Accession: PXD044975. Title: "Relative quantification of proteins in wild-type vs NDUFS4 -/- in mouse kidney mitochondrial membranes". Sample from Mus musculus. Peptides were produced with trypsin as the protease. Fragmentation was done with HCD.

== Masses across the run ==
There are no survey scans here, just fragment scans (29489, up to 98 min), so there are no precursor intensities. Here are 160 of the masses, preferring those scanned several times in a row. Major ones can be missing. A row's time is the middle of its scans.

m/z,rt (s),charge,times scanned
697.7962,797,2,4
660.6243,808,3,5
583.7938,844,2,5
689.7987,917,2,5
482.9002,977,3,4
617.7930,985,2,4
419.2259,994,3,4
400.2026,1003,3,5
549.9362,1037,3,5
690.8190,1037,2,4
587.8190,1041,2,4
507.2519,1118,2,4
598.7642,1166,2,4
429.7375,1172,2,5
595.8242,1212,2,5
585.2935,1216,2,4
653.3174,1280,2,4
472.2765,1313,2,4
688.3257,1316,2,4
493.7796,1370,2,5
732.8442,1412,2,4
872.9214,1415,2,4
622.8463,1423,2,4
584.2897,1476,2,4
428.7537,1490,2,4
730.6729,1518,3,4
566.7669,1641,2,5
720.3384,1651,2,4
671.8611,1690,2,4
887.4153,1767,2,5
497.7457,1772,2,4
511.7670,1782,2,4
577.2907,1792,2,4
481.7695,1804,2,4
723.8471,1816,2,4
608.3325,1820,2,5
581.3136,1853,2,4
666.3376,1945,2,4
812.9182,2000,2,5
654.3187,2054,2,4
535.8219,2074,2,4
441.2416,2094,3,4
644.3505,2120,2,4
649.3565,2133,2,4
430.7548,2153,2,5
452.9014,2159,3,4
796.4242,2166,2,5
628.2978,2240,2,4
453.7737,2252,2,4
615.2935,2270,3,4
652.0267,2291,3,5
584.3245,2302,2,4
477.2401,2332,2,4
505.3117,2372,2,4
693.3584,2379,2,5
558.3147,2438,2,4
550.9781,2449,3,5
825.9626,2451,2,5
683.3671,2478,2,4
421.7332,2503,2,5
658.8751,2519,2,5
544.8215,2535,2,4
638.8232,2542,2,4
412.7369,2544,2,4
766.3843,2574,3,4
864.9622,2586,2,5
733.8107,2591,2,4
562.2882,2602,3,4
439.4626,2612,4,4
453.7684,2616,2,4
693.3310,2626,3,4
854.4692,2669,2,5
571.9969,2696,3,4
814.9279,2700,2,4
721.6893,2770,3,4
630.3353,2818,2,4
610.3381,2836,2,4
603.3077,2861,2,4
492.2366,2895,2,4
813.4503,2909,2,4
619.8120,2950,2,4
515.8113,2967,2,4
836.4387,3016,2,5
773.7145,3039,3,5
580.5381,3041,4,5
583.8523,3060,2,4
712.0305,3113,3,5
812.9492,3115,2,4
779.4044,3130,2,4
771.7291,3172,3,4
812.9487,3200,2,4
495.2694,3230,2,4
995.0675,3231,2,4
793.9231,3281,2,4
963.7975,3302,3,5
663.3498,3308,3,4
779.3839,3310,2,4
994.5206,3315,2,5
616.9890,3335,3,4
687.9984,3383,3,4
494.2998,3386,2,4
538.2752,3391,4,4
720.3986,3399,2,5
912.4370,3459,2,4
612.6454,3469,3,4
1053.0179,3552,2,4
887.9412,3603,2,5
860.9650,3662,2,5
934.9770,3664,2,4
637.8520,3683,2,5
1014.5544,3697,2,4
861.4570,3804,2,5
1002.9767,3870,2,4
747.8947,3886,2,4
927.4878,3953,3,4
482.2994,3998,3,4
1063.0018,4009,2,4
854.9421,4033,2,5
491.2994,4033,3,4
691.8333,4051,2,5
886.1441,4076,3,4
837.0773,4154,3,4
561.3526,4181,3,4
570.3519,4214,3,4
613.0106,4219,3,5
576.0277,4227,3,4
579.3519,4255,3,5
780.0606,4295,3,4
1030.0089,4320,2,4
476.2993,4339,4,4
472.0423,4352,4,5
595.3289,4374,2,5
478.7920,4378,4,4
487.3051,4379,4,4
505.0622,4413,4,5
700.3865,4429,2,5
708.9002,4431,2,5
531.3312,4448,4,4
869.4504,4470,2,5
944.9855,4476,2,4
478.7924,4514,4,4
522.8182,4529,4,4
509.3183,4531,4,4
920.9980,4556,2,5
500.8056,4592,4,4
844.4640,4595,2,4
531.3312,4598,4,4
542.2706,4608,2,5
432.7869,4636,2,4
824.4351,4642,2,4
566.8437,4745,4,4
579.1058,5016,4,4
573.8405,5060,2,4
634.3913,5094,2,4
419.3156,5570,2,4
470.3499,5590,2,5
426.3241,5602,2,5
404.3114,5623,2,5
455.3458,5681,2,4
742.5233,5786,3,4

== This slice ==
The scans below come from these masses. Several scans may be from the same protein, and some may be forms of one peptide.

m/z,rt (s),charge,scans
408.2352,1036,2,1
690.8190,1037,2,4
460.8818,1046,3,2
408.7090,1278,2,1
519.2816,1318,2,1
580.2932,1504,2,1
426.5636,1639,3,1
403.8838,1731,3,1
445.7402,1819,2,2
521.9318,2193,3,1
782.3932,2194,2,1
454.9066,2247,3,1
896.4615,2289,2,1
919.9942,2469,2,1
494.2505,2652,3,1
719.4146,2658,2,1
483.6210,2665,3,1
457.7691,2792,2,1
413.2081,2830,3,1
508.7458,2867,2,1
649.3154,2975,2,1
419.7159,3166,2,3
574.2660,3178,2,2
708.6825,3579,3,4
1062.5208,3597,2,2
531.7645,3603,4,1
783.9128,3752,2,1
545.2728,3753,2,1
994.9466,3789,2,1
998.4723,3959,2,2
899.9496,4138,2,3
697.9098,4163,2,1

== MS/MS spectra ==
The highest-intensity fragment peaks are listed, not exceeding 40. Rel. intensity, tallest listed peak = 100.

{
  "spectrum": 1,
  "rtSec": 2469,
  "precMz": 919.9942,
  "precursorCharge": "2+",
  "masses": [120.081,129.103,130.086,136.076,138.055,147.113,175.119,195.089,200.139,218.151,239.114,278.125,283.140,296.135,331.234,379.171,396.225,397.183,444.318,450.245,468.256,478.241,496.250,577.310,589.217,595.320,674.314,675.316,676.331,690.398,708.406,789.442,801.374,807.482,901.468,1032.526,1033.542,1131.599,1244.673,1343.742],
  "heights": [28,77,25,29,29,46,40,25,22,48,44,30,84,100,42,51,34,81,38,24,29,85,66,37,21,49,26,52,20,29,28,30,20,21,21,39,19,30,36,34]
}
Proposed sequence: TGHTVVLVDQTEDILAK, 99%
Source protein: Hydroxyacyl-coenzyme A dehydrogenase, mitochondrial (Hadh, Q61425)
Ion assignments: 129.103 [y1-H2O+], 130.086 [y1-NH3+], 147.113 [y1+], 195.089 [int(GH)], 200.139 [y2-H2O+], 218.151 [y2+], 239.114 [int(HT)], 278.125 [b3-H2O+], 296.135 [b3+], 331.234 [y3+], 379.171 [b4-H2O+], 397.183 [b4+], 444.318 [y4+], 450.245 [y8-H2O++], 468.256 [a5+], 478.241 [b5-H2O+], 496.250 [b5+], 577.310 [b6-H2O+], 595.320 [b6+], 690.398 [b7-H2O+], 708.406 [b7+], 789.442 [y7+], 807.482 [b8+], 1032.526 [y9+], 1033.542 [b10-NH3+], 1131.599 [y10+], 1244.673 [y11+], 1343.742 [y12+]

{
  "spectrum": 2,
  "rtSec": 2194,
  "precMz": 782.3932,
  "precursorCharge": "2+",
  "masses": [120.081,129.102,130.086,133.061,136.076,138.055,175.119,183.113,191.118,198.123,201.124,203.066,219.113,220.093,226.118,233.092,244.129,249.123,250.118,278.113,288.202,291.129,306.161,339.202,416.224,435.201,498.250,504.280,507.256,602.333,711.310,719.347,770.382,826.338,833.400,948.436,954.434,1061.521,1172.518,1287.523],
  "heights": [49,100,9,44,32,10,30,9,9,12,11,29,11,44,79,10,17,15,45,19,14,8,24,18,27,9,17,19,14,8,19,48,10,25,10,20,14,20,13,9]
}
Proposed sequence: LDKFAAEHTIFASN, 85%
Source protein: Hydroxyacyl-coenzyme A dehydrogenase, mitochondrial (Hadh, Q61425)
Ion assignments: 120.081 [imm. F], 133.061 [y1+], 201.124 [a2+], 203.066 [y2-NH3+], 220.093 [y2+], 291.129 [y3+], 339.202 [b3-H2O+], 498.250 [b9-H2O++], 504.280 [b4+], 507.256 [b9++]

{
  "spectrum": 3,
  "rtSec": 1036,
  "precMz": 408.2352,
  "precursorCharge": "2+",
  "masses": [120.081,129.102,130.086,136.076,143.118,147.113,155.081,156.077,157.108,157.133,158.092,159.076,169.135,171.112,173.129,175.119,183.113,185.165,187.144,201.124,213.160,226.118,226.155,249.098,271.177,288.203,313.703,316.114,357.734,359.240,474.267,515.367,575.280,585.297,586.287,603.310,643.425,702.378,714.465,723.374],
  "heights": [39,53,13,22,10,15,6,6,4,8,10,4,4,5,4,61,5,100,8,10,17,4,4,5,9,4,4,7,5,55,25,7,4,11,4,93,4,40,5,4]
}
Proposed sequence: IVEDAIR, 99%
Source protein: D-glutamate cyclase, mitochondrial (Dglucy, Q8BH86)
Ion assignments: 157.108 [y1-H2O+], 158.092 [y1-NH3+], 175.119 [y1+], 185.165 [a2+], 213.160 [b2+], 271.177 [y2-NH3+], 288.203 [y2+], 316.114 [int(EDA)], 359.240 [y3+], 474.267 [y4+], 585.297 [y5-H2O+], 586.287 [y5-NH3+], 603.310 [y5+], 702.378 [y6+]

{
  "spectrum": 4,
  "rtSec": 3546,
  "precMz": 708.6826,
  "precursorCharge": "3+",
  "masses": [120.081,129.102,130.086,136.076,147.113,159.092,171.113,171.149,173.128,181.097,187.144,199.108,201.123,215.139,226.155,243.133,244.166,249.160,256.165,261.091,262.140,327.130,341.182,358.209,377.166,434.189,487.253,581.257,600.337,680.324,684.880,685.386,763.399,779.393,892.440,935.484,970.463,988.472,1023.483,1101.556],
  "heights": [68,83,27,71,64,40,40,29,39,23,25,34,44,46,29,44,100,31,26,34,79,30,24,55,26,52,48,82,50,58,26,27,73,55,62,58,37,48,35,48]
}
Proposed sequence: KGITWGEDTLMEYLENPK, 99%
Source protein: Cytochrome c, somatic (Cycs, P62897)
Ion assignments: 129.102 [y1-H2O+], 130.086 [y1-NH3+], 136.076 [imm. Y], 147.113 [y1+], 159.092 [imm. W], 171.113 [int(GI)], 187.144 [int(IT-CO)], 215.139 [int(IT)], 226.155 [y2-H2O+], 243.133 [int(LE)], 244.166 [y2+], 261.091 [int(ME)], 341.182 [y3-NH3+], 358.209 [y3+], 487.253 [y4+], 600.337 [y5+], 763.399 [y6+], 892.440 [y7+], 970.463 [b9-H2O+], 988.472 [b9+], 1023.483 [y8+], 1101.556 [b10+]

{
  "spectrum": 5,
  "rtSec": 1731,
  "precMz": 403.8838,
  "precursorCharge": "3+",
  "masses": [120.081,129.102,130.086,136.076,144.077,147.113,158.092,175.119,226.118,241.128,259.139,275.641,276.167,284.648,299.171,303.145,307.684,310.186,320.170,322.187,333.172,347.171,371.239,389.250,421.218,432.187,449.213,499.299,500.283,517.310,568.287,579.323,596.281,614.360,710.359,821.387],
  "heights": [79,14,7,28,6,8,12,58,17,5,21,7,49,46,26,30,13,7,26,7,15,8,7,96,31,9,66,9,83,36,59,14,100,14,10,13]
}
Proposed sequence: YREFPQLTR, 99%
Source protein: NADH dehydrogenase [ubiquinone] 1 beta subcomplex subunit 2, mitochondrial (Ndufb2, Q9CPU2)
Ion assignments: 120.081 [imm. F], 136.076 [imm. Y], 158.092 [y1-NH3+], 175.119 [y1+], 226.118 [int(PQ)], 259.139 [y2-NH3+], 276.167 [y2+], 299.171 [y5-NH3++], 303.145 [b2-NH3+], 307.684 [y5++], 320.170 [b2+], 347.171 [b5++], 371.239 [y3-H2O+], 389.250 [y3+], 421.218 [a3+], 432.187 [b3-NH3+], 449.213 [b3+], 499.299 [y4-H2O+], 500.283 [y4-NH3+], 517.310 [y4+], 568.287 [a4+], 596.281 [b4+], 614.360 [y5+], 821.387 [b6+]

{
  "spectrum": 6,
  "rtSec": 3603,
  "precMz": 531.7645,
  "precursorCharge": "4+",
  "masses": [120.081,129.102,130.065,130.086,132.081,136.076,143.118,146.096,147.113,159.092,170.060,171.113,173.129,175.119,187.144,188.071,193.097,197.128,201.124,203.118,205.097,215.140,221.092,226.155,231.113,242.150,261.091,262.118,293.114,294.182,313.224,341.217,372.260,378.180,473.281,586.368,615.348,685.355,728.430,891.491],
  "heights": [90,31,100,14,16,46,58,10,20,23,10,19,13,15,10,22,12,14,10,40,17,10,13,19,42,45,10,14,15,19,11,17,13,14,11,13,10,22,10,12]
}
Proposed sequence: GITWGEDTLMEYLENPKK, 90%
Source protein: Cytochrome c, somatic (Cycs, P62897)
Ion assignments: 129.102 [y1-H2O+], 130.086 [y1-NH3+], 136.076 [imm. Y], 143.118 [a2+], 147.113 [y1+], 159.092 [imm. W], 171.113 [b2+], 372.260 [y3+], 615.348 [y5+], 728.430 [y6+], 891.491 [y7+]

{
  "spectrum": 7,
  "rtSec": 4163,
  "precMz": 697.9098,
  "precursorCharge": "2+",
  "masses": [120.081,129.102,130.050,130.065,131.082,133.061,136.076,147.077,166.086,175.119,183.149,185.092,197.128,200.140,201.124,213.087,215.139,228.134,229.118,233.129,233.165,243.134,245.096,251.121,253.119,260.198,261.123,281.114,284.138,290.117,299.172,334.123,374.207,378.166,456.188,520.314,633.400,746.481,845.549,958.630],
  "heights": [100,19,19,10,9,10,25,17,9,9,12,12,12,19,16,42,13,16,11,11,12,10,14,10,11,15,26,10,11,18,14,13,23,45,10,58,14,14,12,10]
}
Proposed sequence: SAMFLVLLPYLK, 99%
Source protein: Peroxisome assembly protein 12 (Pex12, Q8VC48)
Ion assignments: 120.081 [imm. F], 129.102 [y1-H2O+], 131.082 [a2+], 136.076 [imm. Y], 260.198 [y2+], 290.117 [b3+], 374.207 [int(LPY)], 520.314 [y4+], 633.400 [y5+], 746.481 [y6+], 845.549 [y7+], 958.630 [y8+]

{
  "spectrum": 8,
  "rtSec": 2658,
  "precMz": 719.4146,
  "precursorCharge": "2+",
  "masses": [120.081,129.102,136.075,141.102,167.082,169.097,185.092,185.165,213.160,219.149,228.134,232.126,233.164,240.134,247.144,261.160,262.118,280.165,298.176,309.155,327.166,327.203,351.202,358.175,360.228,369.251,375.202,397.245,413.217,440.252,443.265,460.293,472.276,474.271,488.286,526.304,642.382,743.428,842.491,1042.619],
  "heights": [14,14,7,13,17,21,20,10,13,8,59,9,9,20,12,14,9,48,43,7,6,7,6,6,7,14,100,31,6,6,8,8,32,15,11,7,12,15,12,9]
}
Proposed sequence: GVPAASLVTPADVIK, 75%
Source protein: Electrogenic aspartate/glutamate antiporter SLC25A12, mitochondrial (Slc25a12, Q8BH59), if the peptide is right
Ion assignments: 129.102 [a2+], 642.382 [y6+], 743.428 [y7+], 842.491 [y8+], 1042.619 [y10+]

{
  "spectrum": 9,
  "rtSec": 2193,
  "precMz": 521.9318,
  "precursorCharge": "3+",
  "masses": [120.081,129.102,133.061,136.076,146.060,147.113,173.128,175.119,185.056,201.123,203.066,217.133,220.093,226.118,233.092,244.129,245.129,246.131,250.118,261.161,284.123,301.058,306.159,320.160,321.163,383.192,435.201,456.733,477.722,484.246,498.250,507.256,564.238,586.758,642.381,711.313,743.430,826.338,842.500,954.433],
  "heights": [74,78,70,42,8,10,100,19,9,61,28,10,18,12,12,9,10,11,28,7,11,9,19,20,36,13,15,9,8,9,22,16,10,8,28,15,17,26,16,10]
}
The same neutral mass as scan 2, in a different charge state and at about the same time. The peaks in common include scan 2's b9++, y1+ and y2+.
Proposed sequence: LDKFAAEHTIFASN, 85%
Source protein: Hydroxyacyl-coenzyme A dehydrogenase, mitochondrial (Hadh, Q61425)
Ion assignments: 120.081 [imm. F], 133.061 [y1+], 201.123 [a2+], 203.066 [y2-NH3+], 220.093 [y2+], 244.129 [b4-NH3++], 456.733 [b8++], 498.250 [b9-H2O++], 507.256 [b9++]

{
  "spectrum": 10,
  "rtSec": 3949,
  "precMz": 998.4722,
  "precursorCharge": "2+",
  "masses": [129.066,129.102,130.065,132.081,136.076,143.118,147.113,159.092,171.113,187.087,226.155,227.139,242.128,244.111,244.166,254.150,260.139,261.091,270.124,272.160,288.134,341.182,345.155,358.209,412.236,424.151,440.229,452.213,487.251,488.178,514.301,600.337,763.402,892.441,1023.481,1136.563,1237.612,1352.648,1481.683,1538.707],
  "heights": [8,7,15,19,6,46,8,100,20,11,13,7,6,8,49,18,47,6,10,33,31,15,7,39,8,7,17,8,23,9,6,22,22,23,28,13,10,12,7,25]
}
Relative to scan 4, the neutral mass is about 128.10 Da lighter. The peaks in common include that scan's y1+, y2+, y3+, y4+, y5+, y6+, y7+ and y8+.
Proposed sequence: GITWGEDTLMEYLENPK, 99%
Source protein: Cytochrome c, somatic (Cycs, P62897)
Ion assignments: 129.102 [y1-H2O+], 136.076 [imm. Y], 143.118 [a2+], 147.113 [y1+], 159.092 [imm. W], 171.113 [b2+], 226.155 [y2-H2O+], 227.139 [y2-NH3+], 244.166 [y2+], 254.150 [b3-H2O+], 260.139 [int(TW-CO)], 261.091 [int(ME)], 270.124 [int(TW-H2O)], 272.160 [b3+], 288.134 [int(TW)], 341.182 [y3-NH3+], 345.155 [int(TWG)], 358.209 [y3+], 424.151 [int(MEY)], 440.229 [b4-H2O+], 487.251 [y4+], 488.178 [int(WGED)], 600.337 [y5+], 763.402 [y6+], 892.441 [y7+], 1023.481 [y8+], 1136.563 [y9+], 1237.612 [y10+], 1352.648 [y11+], 1481.683 [y12+], 1538.707 [y13+]

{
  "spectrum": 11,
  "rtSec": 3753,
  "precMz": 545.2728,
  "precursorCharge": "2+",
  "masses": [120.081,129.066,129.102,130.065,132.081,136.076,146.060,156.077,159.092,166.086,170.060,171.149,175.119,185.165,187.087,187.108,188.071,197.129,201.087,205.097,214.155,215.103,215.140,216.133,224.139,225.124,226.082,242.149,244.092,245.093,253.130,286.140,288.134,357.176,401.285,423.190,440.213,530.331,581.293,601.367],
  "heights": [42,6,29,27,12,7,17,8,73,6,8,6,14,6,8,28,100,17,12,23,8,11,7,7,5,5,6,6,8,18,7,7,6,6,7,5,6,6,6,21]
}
Proposed sequence: QIENLTWW, 50%
Source protein: Sodium/mannose cotransporter SLC5A10 (Slc5a10, Q5SWY8), if the peptide is right
Ion assignments: 159.092 [imm. W], 187.087 [y1-H2O+], 205.097 [y1+], 214.155 [a2+], 224.139 [b2-H2O+], 225.124 [b2-NH3+], 242.149 [b2+], 357.176 [int(IEN)], 581.293 [b5-NH3+]

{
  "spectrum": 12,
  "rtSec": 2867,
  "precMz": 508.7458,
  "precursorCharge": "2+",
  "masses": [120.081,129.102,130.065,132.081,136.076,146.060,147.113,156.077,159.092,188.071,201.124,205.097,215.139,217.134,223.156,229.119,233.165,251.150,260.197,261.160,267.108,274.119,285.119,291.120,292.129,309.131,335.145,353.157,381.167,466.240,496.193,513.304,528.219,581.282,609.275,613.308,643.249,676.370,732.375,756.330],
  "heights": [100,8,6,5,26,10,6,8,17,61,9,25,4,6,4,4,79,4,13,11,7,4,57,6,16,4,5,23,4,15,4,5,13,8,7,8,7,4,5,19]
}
Proposed sequence: FILDGWHE, 95%
Source protein: Hydroxyacyl-coenzyme A dehydrogenase, mitochondrial (Hadh, Q61425)
Ion assignments: 120.081 [imm. F], 159.092 [imm. W], 201.124 [int(LD-CO)], 229.119 [int(LD)], 233.165 [a2+], 261.160 [b2+], 267.108 [y2-H2O+], 285.119 [y2+], 381.167 [int(GWH)], 496.193 [int(DGWH)], 528.219 [y4+], 643.249 [y5+], 732.375 [b6+], 756.330 [y6+]

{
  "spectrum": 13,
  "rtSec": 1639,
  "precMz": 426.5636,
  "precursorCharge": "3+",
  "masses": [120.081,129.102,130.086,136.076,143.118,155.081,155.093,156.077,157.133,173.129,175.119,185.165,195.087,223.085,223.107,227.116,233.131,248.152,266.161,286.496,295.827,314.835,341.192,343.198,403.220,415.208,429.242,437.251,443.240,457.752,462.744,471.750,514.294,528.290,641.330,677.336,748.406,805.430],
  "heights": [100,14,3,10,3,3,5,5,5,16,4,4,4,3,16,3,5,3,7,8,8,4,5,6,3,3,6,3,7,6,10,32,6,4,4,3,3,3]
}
Proposed sequence: HKTGPNLHGLFG, 75%
Source protein: Cytochrome c, somatic (Cycs, P62897), if the peptide is right
Ion assignments: 120.081 [imm. F], 155.081 [int(GP)], 195.087 [int(HG)], 223.107 [y2+], 248.152 [b2-H2O+], 266.161 [b2+], 443.240 [b8++], 462.744 [b9-H2O++], 471.750 [b9++], 528.290 [b10++], 748.406 [b7+]

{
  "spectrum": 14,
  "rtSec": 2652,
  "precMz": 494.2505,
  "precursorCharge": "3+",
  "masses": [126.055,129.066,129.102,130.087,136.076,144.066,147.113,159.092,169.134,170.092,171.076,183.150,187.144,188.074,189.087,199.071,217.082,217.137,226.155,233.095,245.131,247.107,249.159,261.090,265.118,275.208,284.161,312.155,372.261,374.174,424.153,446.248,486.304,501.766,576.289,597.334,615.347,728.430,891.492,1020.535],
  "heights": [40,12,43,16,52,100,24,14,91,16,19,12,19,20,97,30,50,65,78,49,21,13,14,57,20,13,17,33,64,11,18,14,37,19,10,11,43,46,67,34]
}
Against scan 6, the neutral mass is about 643.30 Da lighter. The peaks in common include scan 6's y1+, y3+, y5+, y6+ and y7+.
Proposed sequence: DTLMEYLENPKK, 99%
Source protein: Cytochrome c, somatic (Cycs, P62897)
Ion assignments: 129.102 [y1-H2O+], 130.087 [y1-NH3+], 136.076 [imm. Y], 147.113 [y1+], 189.087 [a2+], 199.071 [b2-H2O+], 217.082 [b2+], 217.137 [int(LM-CO)], 226.155 [int(PK)], 233.095 [int(ME-CO)], 245.131 [int(LM)], 261.090 [int(ME)], 275.208 [y2+], 312.155 [b3-H2O+], 372.261 [y3+], 374.174 [int(LME)], 424.153 [int(MEY)], 446.248 [y7++], 486.304 [y4+], 501.766 [y8-H2O++], 576.289 [y9++], 597.334 [y5-H2O+], 615.347 [y5+], 728.430 [y6+], 891.492 [y7+], 1020.535 [y8+]

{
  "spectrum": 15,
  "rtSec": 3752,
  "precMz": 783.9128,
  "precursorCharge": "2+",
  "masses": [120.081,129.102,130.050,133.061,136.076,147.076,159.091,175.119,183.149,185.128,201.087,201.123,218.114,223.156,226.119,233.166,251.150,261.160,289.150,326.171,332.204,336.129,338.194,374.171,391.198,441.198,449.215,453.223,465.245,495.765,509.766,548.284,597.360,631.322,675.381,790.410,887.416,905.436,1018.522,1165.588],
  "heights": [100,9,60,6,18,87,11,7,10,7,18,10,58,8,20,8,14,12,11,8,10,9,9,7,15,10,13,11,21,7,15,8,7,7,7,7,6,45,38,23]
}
Proposed sequence: HLVDPIDDIFLAAQ, 99%
Source protein: D-glutamate cyclase, mitochondrial (Dglucy, Q8BH86)
Ion assignments: 120.081 [imm. F], 130.050 [y1-NH3+], 147.076 [y1+], 185.128 [int(LA)], 201.087 [y2-NH3+], 218.114 [y2+], 223.156 [a2+], 233.166 [int(IF-CO)], 251.150 [b2+], 261.160 [int(IF)], 289.150 [y3+], 326.171 [int(DPI)], 332.204 [b3-H2O+], 441.198 [int(DPID)], 453.223 [b8++], 465.245 [b4+], 509.766 [b9++], 675.381 [b6+], 790.410 [b7+], 905.436 [b8+], 1018.522 [b9+], 1165.588 [b10+]

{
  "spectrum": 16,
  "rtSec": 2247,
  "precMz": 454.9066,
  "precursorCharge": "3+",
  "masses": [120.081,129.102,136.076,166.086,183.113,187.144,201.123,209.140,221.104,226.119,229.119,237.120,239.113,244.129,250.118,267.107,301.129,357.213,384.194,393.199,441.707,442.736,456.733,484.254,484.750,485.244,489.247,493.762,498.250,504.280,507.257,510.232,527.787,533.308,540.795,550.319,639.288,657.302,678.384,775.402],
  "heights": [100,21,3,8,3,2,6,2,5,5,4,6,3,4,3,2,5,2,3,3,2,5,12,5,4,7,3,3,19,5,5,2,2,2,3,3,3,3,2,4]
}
Proposed sequence: LDKFAAEHTIFA, 99%
Source protein: Hydroxyacyl-coenzyme A dehydrogenase, mitochondrial (Hadh, Q61425)
Ion assignments: 120.081 [imm. F], 201.123 [a2+], 221.104 [int(HT-H2O)], 229.119 [b2+], 237.120 [y2+], 239.113 [int(HT)], 244.129 [b4-NH3++], 267.107 [int(EH)], 357.213 [b3+], 456.733 [b8++], 498.250 [b9-H2O++], 504.280 [b4+], 507.257 [b9++], 775.402 [b7+]

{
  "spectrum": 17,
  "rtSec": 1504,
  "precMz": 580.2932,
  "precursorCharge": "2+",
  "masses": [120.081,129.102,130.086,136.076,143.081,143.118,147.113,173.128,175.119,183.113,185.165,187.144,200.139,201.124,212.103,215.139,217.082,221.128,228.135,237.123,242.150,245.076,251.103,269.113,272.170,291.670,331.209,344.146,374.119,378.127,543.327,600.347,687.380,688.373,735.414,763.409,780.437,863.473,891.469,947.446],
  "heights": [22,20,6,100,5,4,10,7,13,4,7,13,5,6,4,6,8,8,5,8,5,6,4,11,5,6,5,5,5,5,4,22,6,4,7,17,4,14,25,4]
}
Proposed sequence: RTLATGYQYS, 45%
Source protein: Epimerase family protein SDR39U1 (Sdr39u1, Q5M8N4), if the peptide is right
Ion assignments: 136.076 [imm. Y], 187.144 [int(TL-CO)], 215.139 [int(TL)], 251.103 [y2-H2O+], 269.113 [y2+], 272.170 [b5++], 291.670 [b6-H2O++], 543.327 [b5+], 600.347 [b6+], 735.414 [a7+], 763.409 [b7+], 863.473 [a8+], 891.469 [b8+]

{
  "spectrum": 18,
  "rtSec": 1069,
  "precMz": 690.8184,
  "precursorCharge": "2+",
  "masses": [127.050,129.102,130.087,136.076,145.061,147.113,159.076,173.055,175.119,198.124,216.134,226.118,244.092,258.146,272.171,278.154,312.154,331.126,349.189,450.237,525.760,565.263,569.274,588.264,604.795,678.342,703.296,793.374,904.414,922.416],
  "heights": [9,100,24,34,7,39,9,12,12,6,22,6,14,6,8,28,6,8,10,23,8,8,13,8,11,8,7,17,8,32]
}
Proposed sequence: GDASKEDIDTAMK, 99%
Source protein: Hydroxyacyl-coenzyme A dehydrogenase, mitochondrial (Hadh, Q61425)
Ion assignments: 129.102 [y1-H2O+], 130.087 [y1-NH3+], 145.061 [a2+], 147.113 [y1+], 159.076 [int(AS)], 173.055 [b2+], 198.124 [int(SK-H2O)], 216.134 [int(SK)], 244.092 [b3+], 258.146 [int(KE)], 278.154 [y2+], 331.126 [b4+], 349.189 [y3+], 450.237 [y4+], 525.760 [y9++], 565.263 [y5+], 569.274 [y10++], 588.264 [b6+], 604.795 [y11++], 678.342 [y6+], 703.296 [b7+], 793.374 [y7+], 904.414 [y8-H2O+], 922.416 [y8+]

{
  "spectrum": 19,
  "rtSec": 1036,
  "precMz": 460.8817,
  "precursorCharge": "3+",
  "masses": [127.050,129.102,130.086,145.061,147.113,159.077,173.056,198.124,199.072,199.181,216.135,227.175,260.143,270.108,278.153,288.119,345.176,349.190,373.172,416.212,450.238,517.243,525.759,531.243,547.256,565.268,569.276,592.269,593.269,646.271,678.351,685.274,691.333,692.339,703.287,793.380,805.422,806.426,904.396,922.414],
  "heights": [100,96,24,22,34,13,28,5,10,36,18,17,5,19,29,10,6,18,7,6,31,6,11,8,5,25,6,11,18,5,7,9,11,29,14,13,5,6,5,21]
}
The same neutral mass as scan 18, at another charge. Shared peaks include scan 18's y3+, y4+, y5+, y6+, y7+, y8+, y9++ and y10++.
Proposed sequence: GDASKEDIDTAMK, 99%
Source protein: Hydroxyacyl-coenzyme A dehydrogenase, mitochondrial (Hadh, Q61425)
Ion assignments: 129.102 [y1-H2O+], 130.086 [y1-NH3+], 145.061 [a2+], 147.113 [y1+], 159.077 [int(AS)], 173.056 [b2+], 198.124 [int(SK-H2O)], 216.135 [int(SK)], 260.143 [y2-H2O+], 270.108 [int(DTA-H2O)], 278.153 [y2+], 288.119 [int(DTA)], 345.176 [int(SKE)], 349.190 [y3+], 373.172 [int(KED)], 416.212 [int(ASKE)], 450.238 [y4+], 517.243 [y9-NH3++], 525.759 [y9++], 547.256 [y5-H2O+], 565.268 [y5+], 569.276 [y10++], 678.351 [y6+], 685.274 [b7-H2O+], 703.287 [b7+], 793.380 [y7+], 904.396 [y8-H2O+], 922.414 [y8+]

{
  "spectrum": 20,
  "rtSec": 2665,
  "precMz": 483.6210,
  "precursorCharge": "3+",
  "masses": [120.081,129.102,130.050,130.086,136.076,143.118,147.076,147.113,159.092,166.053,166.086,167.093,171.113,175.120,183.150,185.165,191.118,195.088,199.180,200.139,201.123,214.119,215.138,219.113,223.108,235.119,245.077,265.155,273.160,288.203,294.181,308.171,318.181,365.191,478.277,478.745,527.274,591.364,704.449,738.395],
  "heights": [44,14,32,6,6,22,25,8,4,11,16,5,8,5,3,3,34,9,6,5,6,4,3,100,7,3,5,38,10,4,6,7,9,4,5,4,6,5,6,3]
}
Proposed sequence: GIGHLLLKDELLQ, 99%
Source protein: D-glutamate cyclase, mitochondrial (Dglucy, Q8BH86)
Ion assignments: 130.050 [y1-NH3+], 143.118 [a2+], 147.076 [y1+], 171.113 [b2+], 200.139 [a3+], 308.171 [int(IGH)], 365.191 [b4+], 478.277 [b5+], 591.364 [b6+], 704.449 [b7+]

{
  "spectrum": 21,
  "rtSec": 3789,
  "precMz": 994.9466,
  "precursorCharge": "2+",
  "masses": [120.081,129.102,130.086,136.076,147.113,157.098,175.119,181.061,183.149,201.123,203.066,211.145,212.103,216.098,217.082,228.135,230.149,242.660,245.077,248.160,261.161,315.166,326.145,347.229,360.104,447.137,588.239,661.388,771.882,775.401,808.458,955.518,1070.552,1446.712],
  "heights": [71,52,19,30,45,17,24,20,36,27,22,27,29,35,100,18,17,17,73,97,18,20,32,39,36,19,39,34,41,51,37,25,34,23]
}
Proposed sequence: DEDSPGGNFDFFSNLVTK, 99%
Source protein: Epimerase family protein SDR39U1 (Sdr39u1, Q5M8N4)
Ion assignments: 120.081 [imm. F], 129.102 [y1-H2O+], 130.086 [y1-NH3+], 147.113 [y1+], 201.123 [int(VT)], 203.066 [int(DS)], 212.103 [int(PGG)], 217.082 [a2+], 228.135 [int(NL)], 230.149 [y2-H2O+], 245.077 [b2+], 248.160 [y2+], 315.166 [int(SNL)], 326.145 [int(PGGN)], 347.229 [y3+], 360.104 [b3+], 447.137 [b4+], 588.239 [int(PGGNFD)], 661.388 [y6+], 771.882 [y14++], 808.458 [y7+], 955.518 [y8+], 1070.552 [y9+]

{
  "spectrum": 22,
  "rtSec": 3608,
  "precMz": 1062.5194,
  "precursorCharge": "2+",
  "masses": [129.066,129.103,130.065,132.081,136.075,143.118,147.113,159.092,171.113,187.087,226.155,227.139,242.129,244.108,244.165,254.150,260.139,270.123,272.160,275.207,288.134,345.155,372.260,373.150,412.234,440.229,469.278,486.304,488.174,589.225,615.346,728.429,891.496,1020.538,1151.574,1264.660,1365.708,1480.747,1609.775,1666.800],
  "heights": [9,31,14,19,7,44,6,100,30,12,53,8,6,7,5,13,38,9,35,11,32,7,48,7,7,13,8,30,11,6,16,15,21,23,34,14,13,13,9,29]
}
Same neutral mass as scan 6, at another charge and at about the same time. Recurring here: that scan's b2+, y1+, y3+, y5+, y6+ and y7+.
Proposed sequence: GITWGEDTLMEYLENPKK, 99%
Source protein: Cytochrome c, somatic (Cycs, P62897)
Ion assignments: 129.103 [y1-H2O+], 136.075 [imm. Y], 143.118 [a2+], 147.113 [y1+], 159.092 [imm. W], 171.113 [b2+], 226.155 [int(PK)], 244.108 [int(WG)], 244.165 [a3+], 254.150 [b3-H2O+], 260.139 [int(TW-CO)], 270.123 [int(TW-H2O)], 272.160 [b3+], 275.207 [y2+], 288.134 [int(TW)], 345.155 [int(TWG)], 372.260 [y3+], 373.150 [int(WGE)], 440.229 [b4-H2O+], 469.278 [y4-NH3+], 486.304 [y4+], 488.174 [int(WGED)], 615.346 [y5+], 728.429 [y6+], 891.496 [y7+], 1020.538 [y8+], 1151.574 [y9+], 1264.660 [y10+], 1365.708 [y11+], 1480.747 [y12+], 1609.775 [y13+], 1666.800 [y14+]

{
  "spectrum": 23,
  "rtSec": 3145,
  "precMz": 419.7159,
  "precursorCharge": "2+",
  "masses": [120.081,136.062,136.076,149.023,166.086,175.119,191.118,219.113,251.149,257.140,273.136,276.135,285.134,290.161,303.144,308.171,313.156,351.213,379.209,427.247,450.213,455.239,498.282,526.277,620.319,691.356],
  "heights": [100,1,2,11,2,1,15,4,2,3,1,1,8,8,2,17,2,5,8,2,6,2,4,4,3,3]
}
Proposed sequence: FAGLHFF, 90%
Source protein: Hydroxyacyl-coenzyme A dehydrogenase, mitochondrial (Hadh, Q61425)
Ion assignments: 120.081 [imm. F], 166.086 [y1+], 191.118 [a2+], 219.113 [b2+], 251.149 [int(LH)], 257.140 [int(HF-CO)], 276.135 [b3+], 285.134 [int(HF)], 308.171 [int(GLH)], 313.156 [y2+], 379.209 [int(AGLH)], 450.213 [y3+], 455.239 [int(GLHF)], 498.282 [a5+], 526.277 [b5+], 620.319 [y5+], 691.356 [y6+]

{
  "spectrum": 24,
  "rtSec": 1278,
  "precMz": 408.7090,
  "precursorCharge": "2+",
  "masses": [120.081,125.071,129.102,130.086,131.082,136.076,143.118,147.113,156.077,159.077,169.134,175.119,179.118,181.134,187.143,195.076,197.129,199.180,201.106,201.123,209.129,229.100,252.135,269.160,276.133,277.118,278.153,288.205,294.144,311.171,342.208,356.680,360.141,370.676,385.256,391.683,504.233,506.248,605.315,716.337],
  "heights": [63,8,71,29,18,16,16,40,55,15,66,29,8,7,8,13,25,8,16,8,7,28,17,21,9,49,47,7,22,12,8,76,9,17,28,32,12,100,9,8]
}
Proposed sequence: NPVPMMK, 95%
Source protein: Hydroxyacyl-coenzyme A dehydrogenase, mitochondrial (Hadh, Q61425)
Ion assignments: 129.102 [y1-H2O+], 130.086 [y1-NH3+], 147.113 [y1+], 195.076 [b2-NH3+], 278.153 [y2+], 294.144 [b3-NH3+], 311.171 [b3+], 360.141 [int(PMM)], 506.248 [y4+], 605.315 [y5+]

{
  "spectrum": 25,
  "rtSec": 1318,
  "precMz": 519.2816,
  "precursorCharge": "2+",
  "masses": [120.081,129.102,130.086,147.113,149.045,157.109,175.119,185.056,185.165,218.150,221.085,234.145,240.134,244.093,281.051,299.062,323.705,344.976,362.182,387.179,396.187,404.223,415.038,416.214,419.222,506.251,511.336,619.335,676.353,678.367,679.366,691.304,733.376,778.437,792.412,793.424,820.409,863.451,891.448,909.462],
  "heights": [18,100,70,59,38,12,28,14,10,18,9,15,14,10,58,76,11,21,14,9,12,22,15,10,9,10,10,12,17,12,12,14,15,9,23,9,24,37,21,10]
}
Proposed sequence: RWYLGGSAK, 99%
Source protein: Isoform 2 of Sodium/potassium-transporting ATPase subunit gamma (Fxyd2, Q04646-2) (or a close relative)
Ion assignments: 129.102 [y1-H2O+], 130.086 [y1-NH3+], 147.113 [y1+], 218.150 [y2+], 419.222 [y5+], 506.251 [b3+], 619.335 [b4+], 676.353 [b5+], 733.376 [b6+], 792.412 [a7+], 820.409 [b7+], 863.451 [a8+], 891.448 [b8+]

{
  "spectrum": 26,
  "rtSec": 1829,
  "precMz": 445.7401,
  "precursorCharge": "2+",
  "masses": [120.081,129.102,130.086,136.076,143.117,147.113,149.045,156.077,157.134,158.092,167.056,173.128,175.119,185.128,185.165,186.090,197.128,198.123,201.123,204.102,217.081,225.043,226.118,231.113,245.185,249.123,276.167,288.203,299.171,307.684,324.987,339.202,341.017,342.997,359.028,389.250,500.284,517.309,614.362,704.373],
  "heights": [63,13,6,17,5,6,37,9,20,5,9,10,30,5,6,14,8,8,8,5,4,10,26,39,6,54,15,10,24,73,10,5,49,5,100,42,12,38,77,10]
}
Compared with scan 5, the neutral mass is about 319.16 Da lighter. Recurring here: that scan's y1+, y2+, y3+, y4+, y5+ and y5++.
Proposed sequence: EFPQLTR, 99%
Source protein: NADH dehydrogenase [ubiquinone] 1 beta subcomplex subunit 2, mitochondrial (Ndufb2, Q9CPU2)
Ion assignments: 120.081 [imm. F], 158.092 [y1-NH3+], 175.119 [y1+], 198.123 [int(PQ-CO)], 226.118 [int(PQ)], 249.123 [a2+], 276.167 [y2+], 299.171 [y5-NH3++], 307.684 [y5++], 339.202 [int(PQL)], 389.250 [y3+], 500.284 [y4-NH3+], 517.309 [y4+], 614.362 [y5+]

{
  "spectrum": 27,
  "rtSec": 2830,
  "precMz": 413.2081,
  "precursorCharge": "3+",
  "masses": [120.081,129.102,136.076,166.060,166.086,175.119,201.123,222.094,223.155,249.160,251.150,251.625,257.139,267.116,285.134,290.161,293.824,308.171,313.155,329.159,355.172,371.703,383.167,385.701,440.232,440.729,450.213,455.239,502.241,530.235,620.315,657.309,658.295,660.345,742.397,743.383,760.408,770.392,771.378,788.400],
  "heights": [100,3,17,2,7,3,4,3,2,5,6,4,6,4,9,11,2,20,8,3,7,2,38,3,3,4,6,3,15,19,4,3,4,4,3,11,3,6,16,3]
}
Compared with scan 23, this peptide measures about 399.19 Da heavier. Shared peaks include scan 23's y1+, y2+, y3+ and y5+.
Proposed sequence: QDRFAGLHFF, 80%
Source protein: Hydroxyacyl-coenzyme A dehydrogenase, mitochondrial (Hadh, Q61425), if the peptide is right
Ion assignments: 120.081 [imm. F], 166.086 [y1+], 223.155 [int(LH-CO)], 251.150 [int(LH)], 257.139 [int(HF-CO)], 285.134 [int(HF)], 308.171 [int(GLH)], 313.155 [y2+], 329.159 [b6-H2O++], 383.167 [b3-NH3+], 385.701 [b7-H2O++], 450.213 [y3+], 455.239 [int(GLHF)], 530.235 [b4-NH3+], 620.315 [y5+], 657.309 [b6-H2O+], 658.295 [b6-NH3+], 760.408 [a7+], 770.392 [b7-H2O+], 771.378 [b7-NH3+], 788.400 [b7+]

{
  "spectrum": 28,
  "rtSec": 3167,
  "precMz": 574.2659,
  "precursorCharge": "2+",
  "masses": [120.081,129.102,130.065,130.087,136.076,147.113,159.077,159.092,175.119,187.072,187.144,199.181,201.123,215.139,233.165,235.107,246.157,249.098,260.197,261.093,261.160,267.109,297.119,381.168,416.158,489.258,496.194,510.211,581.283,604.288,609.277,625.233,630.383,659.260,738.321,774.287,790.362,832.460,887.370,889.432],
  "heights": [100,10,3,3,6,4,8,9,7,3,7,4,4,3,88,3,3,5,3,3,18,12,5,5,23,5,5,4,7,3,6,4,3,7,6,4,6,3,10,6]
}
Relative to scan 12, the neutral mass is about 131.04 Da heavier. Recurring here: that scan's b2+. Moved by the same mass: that scan's y2+ to 416.158 (y3+ here), y4+ to 659.260 (y5+ here), y5+ to 774.287 (y6+ here), y6+ to 887.370 (y7+ here).
Proposed sequence: FILDGWHEM, 98%
Source protein: Hydroxyacyl-coenzyme A dehydrogenase, mitochondrial (Hadh, Q61425)
Ion assignments: 120.081 [imm. F], 159.092 [imm. W], 233.165 [a2+], 249.098 [int(HE-H2O)], 261.093 [y2-H2O+], 261.160 [b2+], 267.109 [int(HE)], 381.168 [int(GWH)], 416.158 [y3+], 496.194 [int(DGWH)], 510.211 [int(GWHE)], 659.260 [y5+], 774.287 [y6+], 887.370 [y7+]

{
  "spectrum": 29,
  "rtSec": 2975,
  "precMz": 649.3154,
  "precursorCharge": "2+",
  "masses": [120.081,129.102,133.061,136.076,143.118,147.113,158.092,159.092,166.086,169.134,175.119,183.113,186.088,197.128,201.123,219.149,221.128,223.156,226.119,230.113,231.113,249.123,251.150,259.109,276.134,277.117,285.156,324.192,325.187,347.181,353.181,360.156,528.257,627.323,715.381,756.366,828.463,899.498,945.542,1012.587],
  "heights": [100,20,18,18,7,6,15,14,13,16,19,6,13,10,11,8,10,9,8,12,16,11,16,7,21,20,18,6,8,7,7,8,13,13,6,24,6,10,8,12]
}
Proposed sequence: HLNYVEFTQF, 99%
Source protein: Electrogenic aspartate/glutamate antiporter SLC25A12, mitochondrial (Slc25a12, Q8BH59)
Ion assignments: 120.081 [imm. F], 136.076 [imm. Y], 166.086 [y1+], 221.128 [int(FT-CO)], 223.156 [a2+], 230.113 [int(TQ)], 231.113 [int(FT-H2O)], 249.123 [int(FT)], 251.150 [b2+], 276.134 [y2-H2O+], 277.117 [y2-NH3+], 347.181 [b3-H2O+], 528.257 [b4+], 627.323 [b5+], 756.366 [b6+]

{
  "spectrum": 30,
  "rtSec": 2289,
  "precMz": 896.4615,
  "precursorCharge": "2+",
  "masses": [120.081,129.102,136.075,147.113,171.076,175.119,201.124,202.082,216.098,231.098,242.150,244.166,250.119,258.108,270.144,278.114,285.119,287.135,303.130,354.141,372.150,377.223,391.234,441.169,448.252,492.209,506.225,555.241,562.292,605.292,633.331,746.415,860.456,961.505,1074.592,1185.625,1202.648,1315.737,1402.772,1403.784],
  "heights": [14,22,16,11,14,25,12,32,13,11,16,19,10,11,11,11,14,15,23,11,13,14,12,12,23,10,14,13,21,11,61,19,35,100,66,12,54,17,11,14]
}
Proposed sequence: SNTSSLQITNIANATTR, 99%
Source protein: Hydroxyacyl-coenzyme A dehydrogenase, mitochondrial (Hadh, Q61425)
Ion assignments: 175.119 [y1+], 201.124 [int(SL)], 202.082 [b2+], 216.098 [int(NT)], 242.150 [int(LQ)], 285.119 [b3-H2O+], 287.135 [int(NAT)], 303.130 [b3+], 372.150 [b4-H2O+], 448.252 [y4+], 562.292 [y5+], 633.331 [y6+], 746.415 [y7+], 860.456 [y8+], 961.505 [y9+], 1074.592 [y10+], 1185.625 [y11-NH3+], 1202.648 [y11+], 1315.737 [y12+], 1402.772 [y13+], 1403.784 [y13+ isotope]

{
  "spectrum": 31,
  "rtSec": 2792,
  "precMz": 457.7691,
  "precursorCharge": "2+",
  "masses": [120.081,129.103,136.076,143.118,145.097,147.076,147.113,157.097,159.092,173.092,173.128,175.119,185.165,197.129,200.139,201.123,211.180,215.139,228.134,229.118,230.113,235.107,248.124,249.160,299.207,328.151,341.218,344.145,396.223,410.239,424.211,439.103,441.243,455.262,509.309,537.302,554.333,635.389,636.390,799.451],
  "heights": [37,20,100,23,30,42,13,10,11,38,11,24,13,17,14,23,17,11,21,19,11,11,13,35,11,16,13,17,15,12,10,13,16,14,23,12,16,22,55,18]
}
Proposed sequence: VGGINLLTAG, 99%
Source protein: Electrogenic aspartate/glutamate antiporter SLC25A12, mitochondrial (Slc25a12, Q8BH59)
Ion assignments: 129.103 [a2+], 147.076 [y2+], 157.097 [b2+], 230.113 [y3-H2O+], 248.124 [y3+], 441.243 [b5+], 537.302 [b6-NH3+], 554.333 [b6+]

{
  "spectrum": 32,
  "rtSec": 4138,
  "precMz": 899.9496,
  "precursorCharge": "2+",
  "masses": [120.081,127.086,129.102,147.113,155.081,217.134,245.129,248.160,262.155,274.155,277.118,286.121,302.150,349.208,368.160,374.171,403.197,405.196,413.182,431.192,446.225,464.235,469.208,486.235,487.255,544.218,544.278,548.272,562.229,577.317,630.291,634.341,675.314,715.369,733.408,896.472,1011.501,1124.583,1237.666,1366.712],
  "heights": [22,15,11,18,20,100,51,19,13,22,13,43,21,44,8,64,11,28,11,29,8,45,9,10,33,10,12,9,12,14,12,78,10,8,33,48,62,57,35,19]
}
Proposed sequence: MGPFELLDYVGLDTTK, 99%
Source protein: Hydroxyacyl-coenzyme A dehydrogenase, mitochondrial (Hadh, Q61425)
Ion assignments: 120.081 [imm. F], 127.086 [int(GP-CO)], 129.102 [y1-H2O+], 147.113 [y1+], 155.081 [int(GP)], 217.134 [int(PF-CO)], 245.129 [int(PF)], 248.160 [y2+], 277.118 [int(FE)], 286.121 [b3+], 302.150 [int(GPF)], 349.208 [y3+], 374.171 [int(PFE)], 431.192 [int(GPFE)], 446.225 [y4-H2O+], 464.235 [y4+], 487.255 [int(PFEL)], 544.218 [b5-H2O+], 562.229 [b5+], 577.317 [y5+], 634.341 [y6+], 675.314 [b6+], 715.369 [int(PFELLD)], 733.408 [y7+], 896.472 [y8+], 1011.501 [y9+], 1124.583 [y10+], 1237.666 [y11+], 1366.712 [y12+]

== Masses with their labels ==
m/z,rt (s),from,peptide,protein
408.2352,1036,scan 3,IVEDAIR,Dglucy
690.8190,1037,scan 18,GDASKEDIDTAMK,Hadh
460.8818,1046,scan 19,GDASKEDIDTAMK,Hadh
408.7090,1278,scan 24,NPVPMMK,Hadh
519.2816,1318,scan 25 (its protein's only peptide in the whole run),RWYLGGSAK,Fxyd2 (or a close relative) (rests on one peptide)
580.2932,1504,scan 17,RTLATGYQYS (only a guess),"Sdr39u1, if the peptide is right"
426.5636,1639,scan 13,HKTGPNLHGLFG (uncertain),"Cycs, if the peptide is right"
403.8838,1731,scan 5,YREFPQLTR,Ndufb2
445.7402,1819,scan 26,EFPQLTR,Ndufb2
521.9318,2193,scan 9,LDKFAAEHTIFASN,Hadh
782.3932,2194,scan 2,LDKFAAEHTIFASN,Hadh
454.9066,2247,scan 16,LDKFAAEHTIFA,Hadh
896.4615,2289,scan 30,SNTSSLQITNIANATTR,Hadh
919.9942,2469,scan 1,TGHTVVLVDQTEDILAK,Hadh
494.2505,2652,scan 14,DTLMEYLENPKK,Cycs
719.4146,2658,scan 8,GVPAASLVTPADVIK (uncertain),"Slc25a12, if the peptide is right"
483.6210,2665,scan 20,GIGHLLLKDELLQ,Dglucy
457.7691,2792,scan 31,VGGINLLTAG,Slc25a12
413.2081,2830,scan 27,QDRFAGLHFF (uncertain),"Hadh, if the peptide is right"
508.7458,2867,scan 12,FILDGWHE,Hadh
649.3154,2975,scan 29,HLNYVEFTQF,Slc25a12
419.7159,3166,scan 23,FAGLHFF,Hadh
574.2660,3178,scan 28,FILDGWHEM,Hadh
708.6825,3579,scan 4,KGITWGEDTLMEYLENPK,Cycs
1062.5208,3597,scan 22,GITWGEDTLMEYLENPKK,Cycs
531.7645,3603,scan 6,GITWGEDTLMEYLENPKK,Cycs
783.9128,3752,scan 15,HLVDPIDDIFLAAQ,Dglucy
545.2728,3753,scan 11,QIENLTWW (only a guess),"Slc5a10, if the peptide is right"
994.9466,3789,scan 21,DEDSPGGNFDFFSNLVTK,Sdr39u1
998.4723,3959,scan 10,GITWGEDTLMEYLENPK,Cycs
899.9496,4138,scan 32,MGPFELLDYVGLDTTK,Hadh
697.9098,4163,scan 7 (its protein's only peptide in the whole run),SAMFLVLLPYLK,Pex12 (rests on one peptide)

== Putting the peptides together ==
- Scans 1, 2, 9, 12, 16, 18, 19, 23, 24, 28, 30 and 32: 10 peptides of Hydroxyacyl-coenzyme A dehydrogenase, mitochondrial (Hadh, Q61425). These scans cover residues 49-65, 134-162, 166-179, 237-249 and 256-280 of its 314 residues. Scan 27 may belong here too.
- Scans 3, 15 and 20: 3 peptides of D-glutamate cyclase, mitochondrial (Dglucy, Q8BH86). These scans cover residues 311-323, 387-393 and 456-469 of its 617 residues.
- Scans 4, 6, 10, 14 and 22: 4 peptides of Cytochrome c, somatic (Cycs, P62897). These scans cover residues 56-74 of its 105 residues. Scan 13 may belong here too.
- Scans 5 and 26: 2 peptides of NADH dehydrogenase [ubiquinone] 1 beta subcomplex subunit 2, mitochondrial (Ndufb2, Q9CPU2). These scans cover residues 44-52 of its 105 residues.
- Scans 29 and 31: 2 peptides of Electrogenic aspartate/glutamate antiporter SLC25A12, mitochondrial (Slc25a12, Q8BH59). These scans cover residues 144-153 and 516-525 of its 677 residues. Scan 8 may belong here too.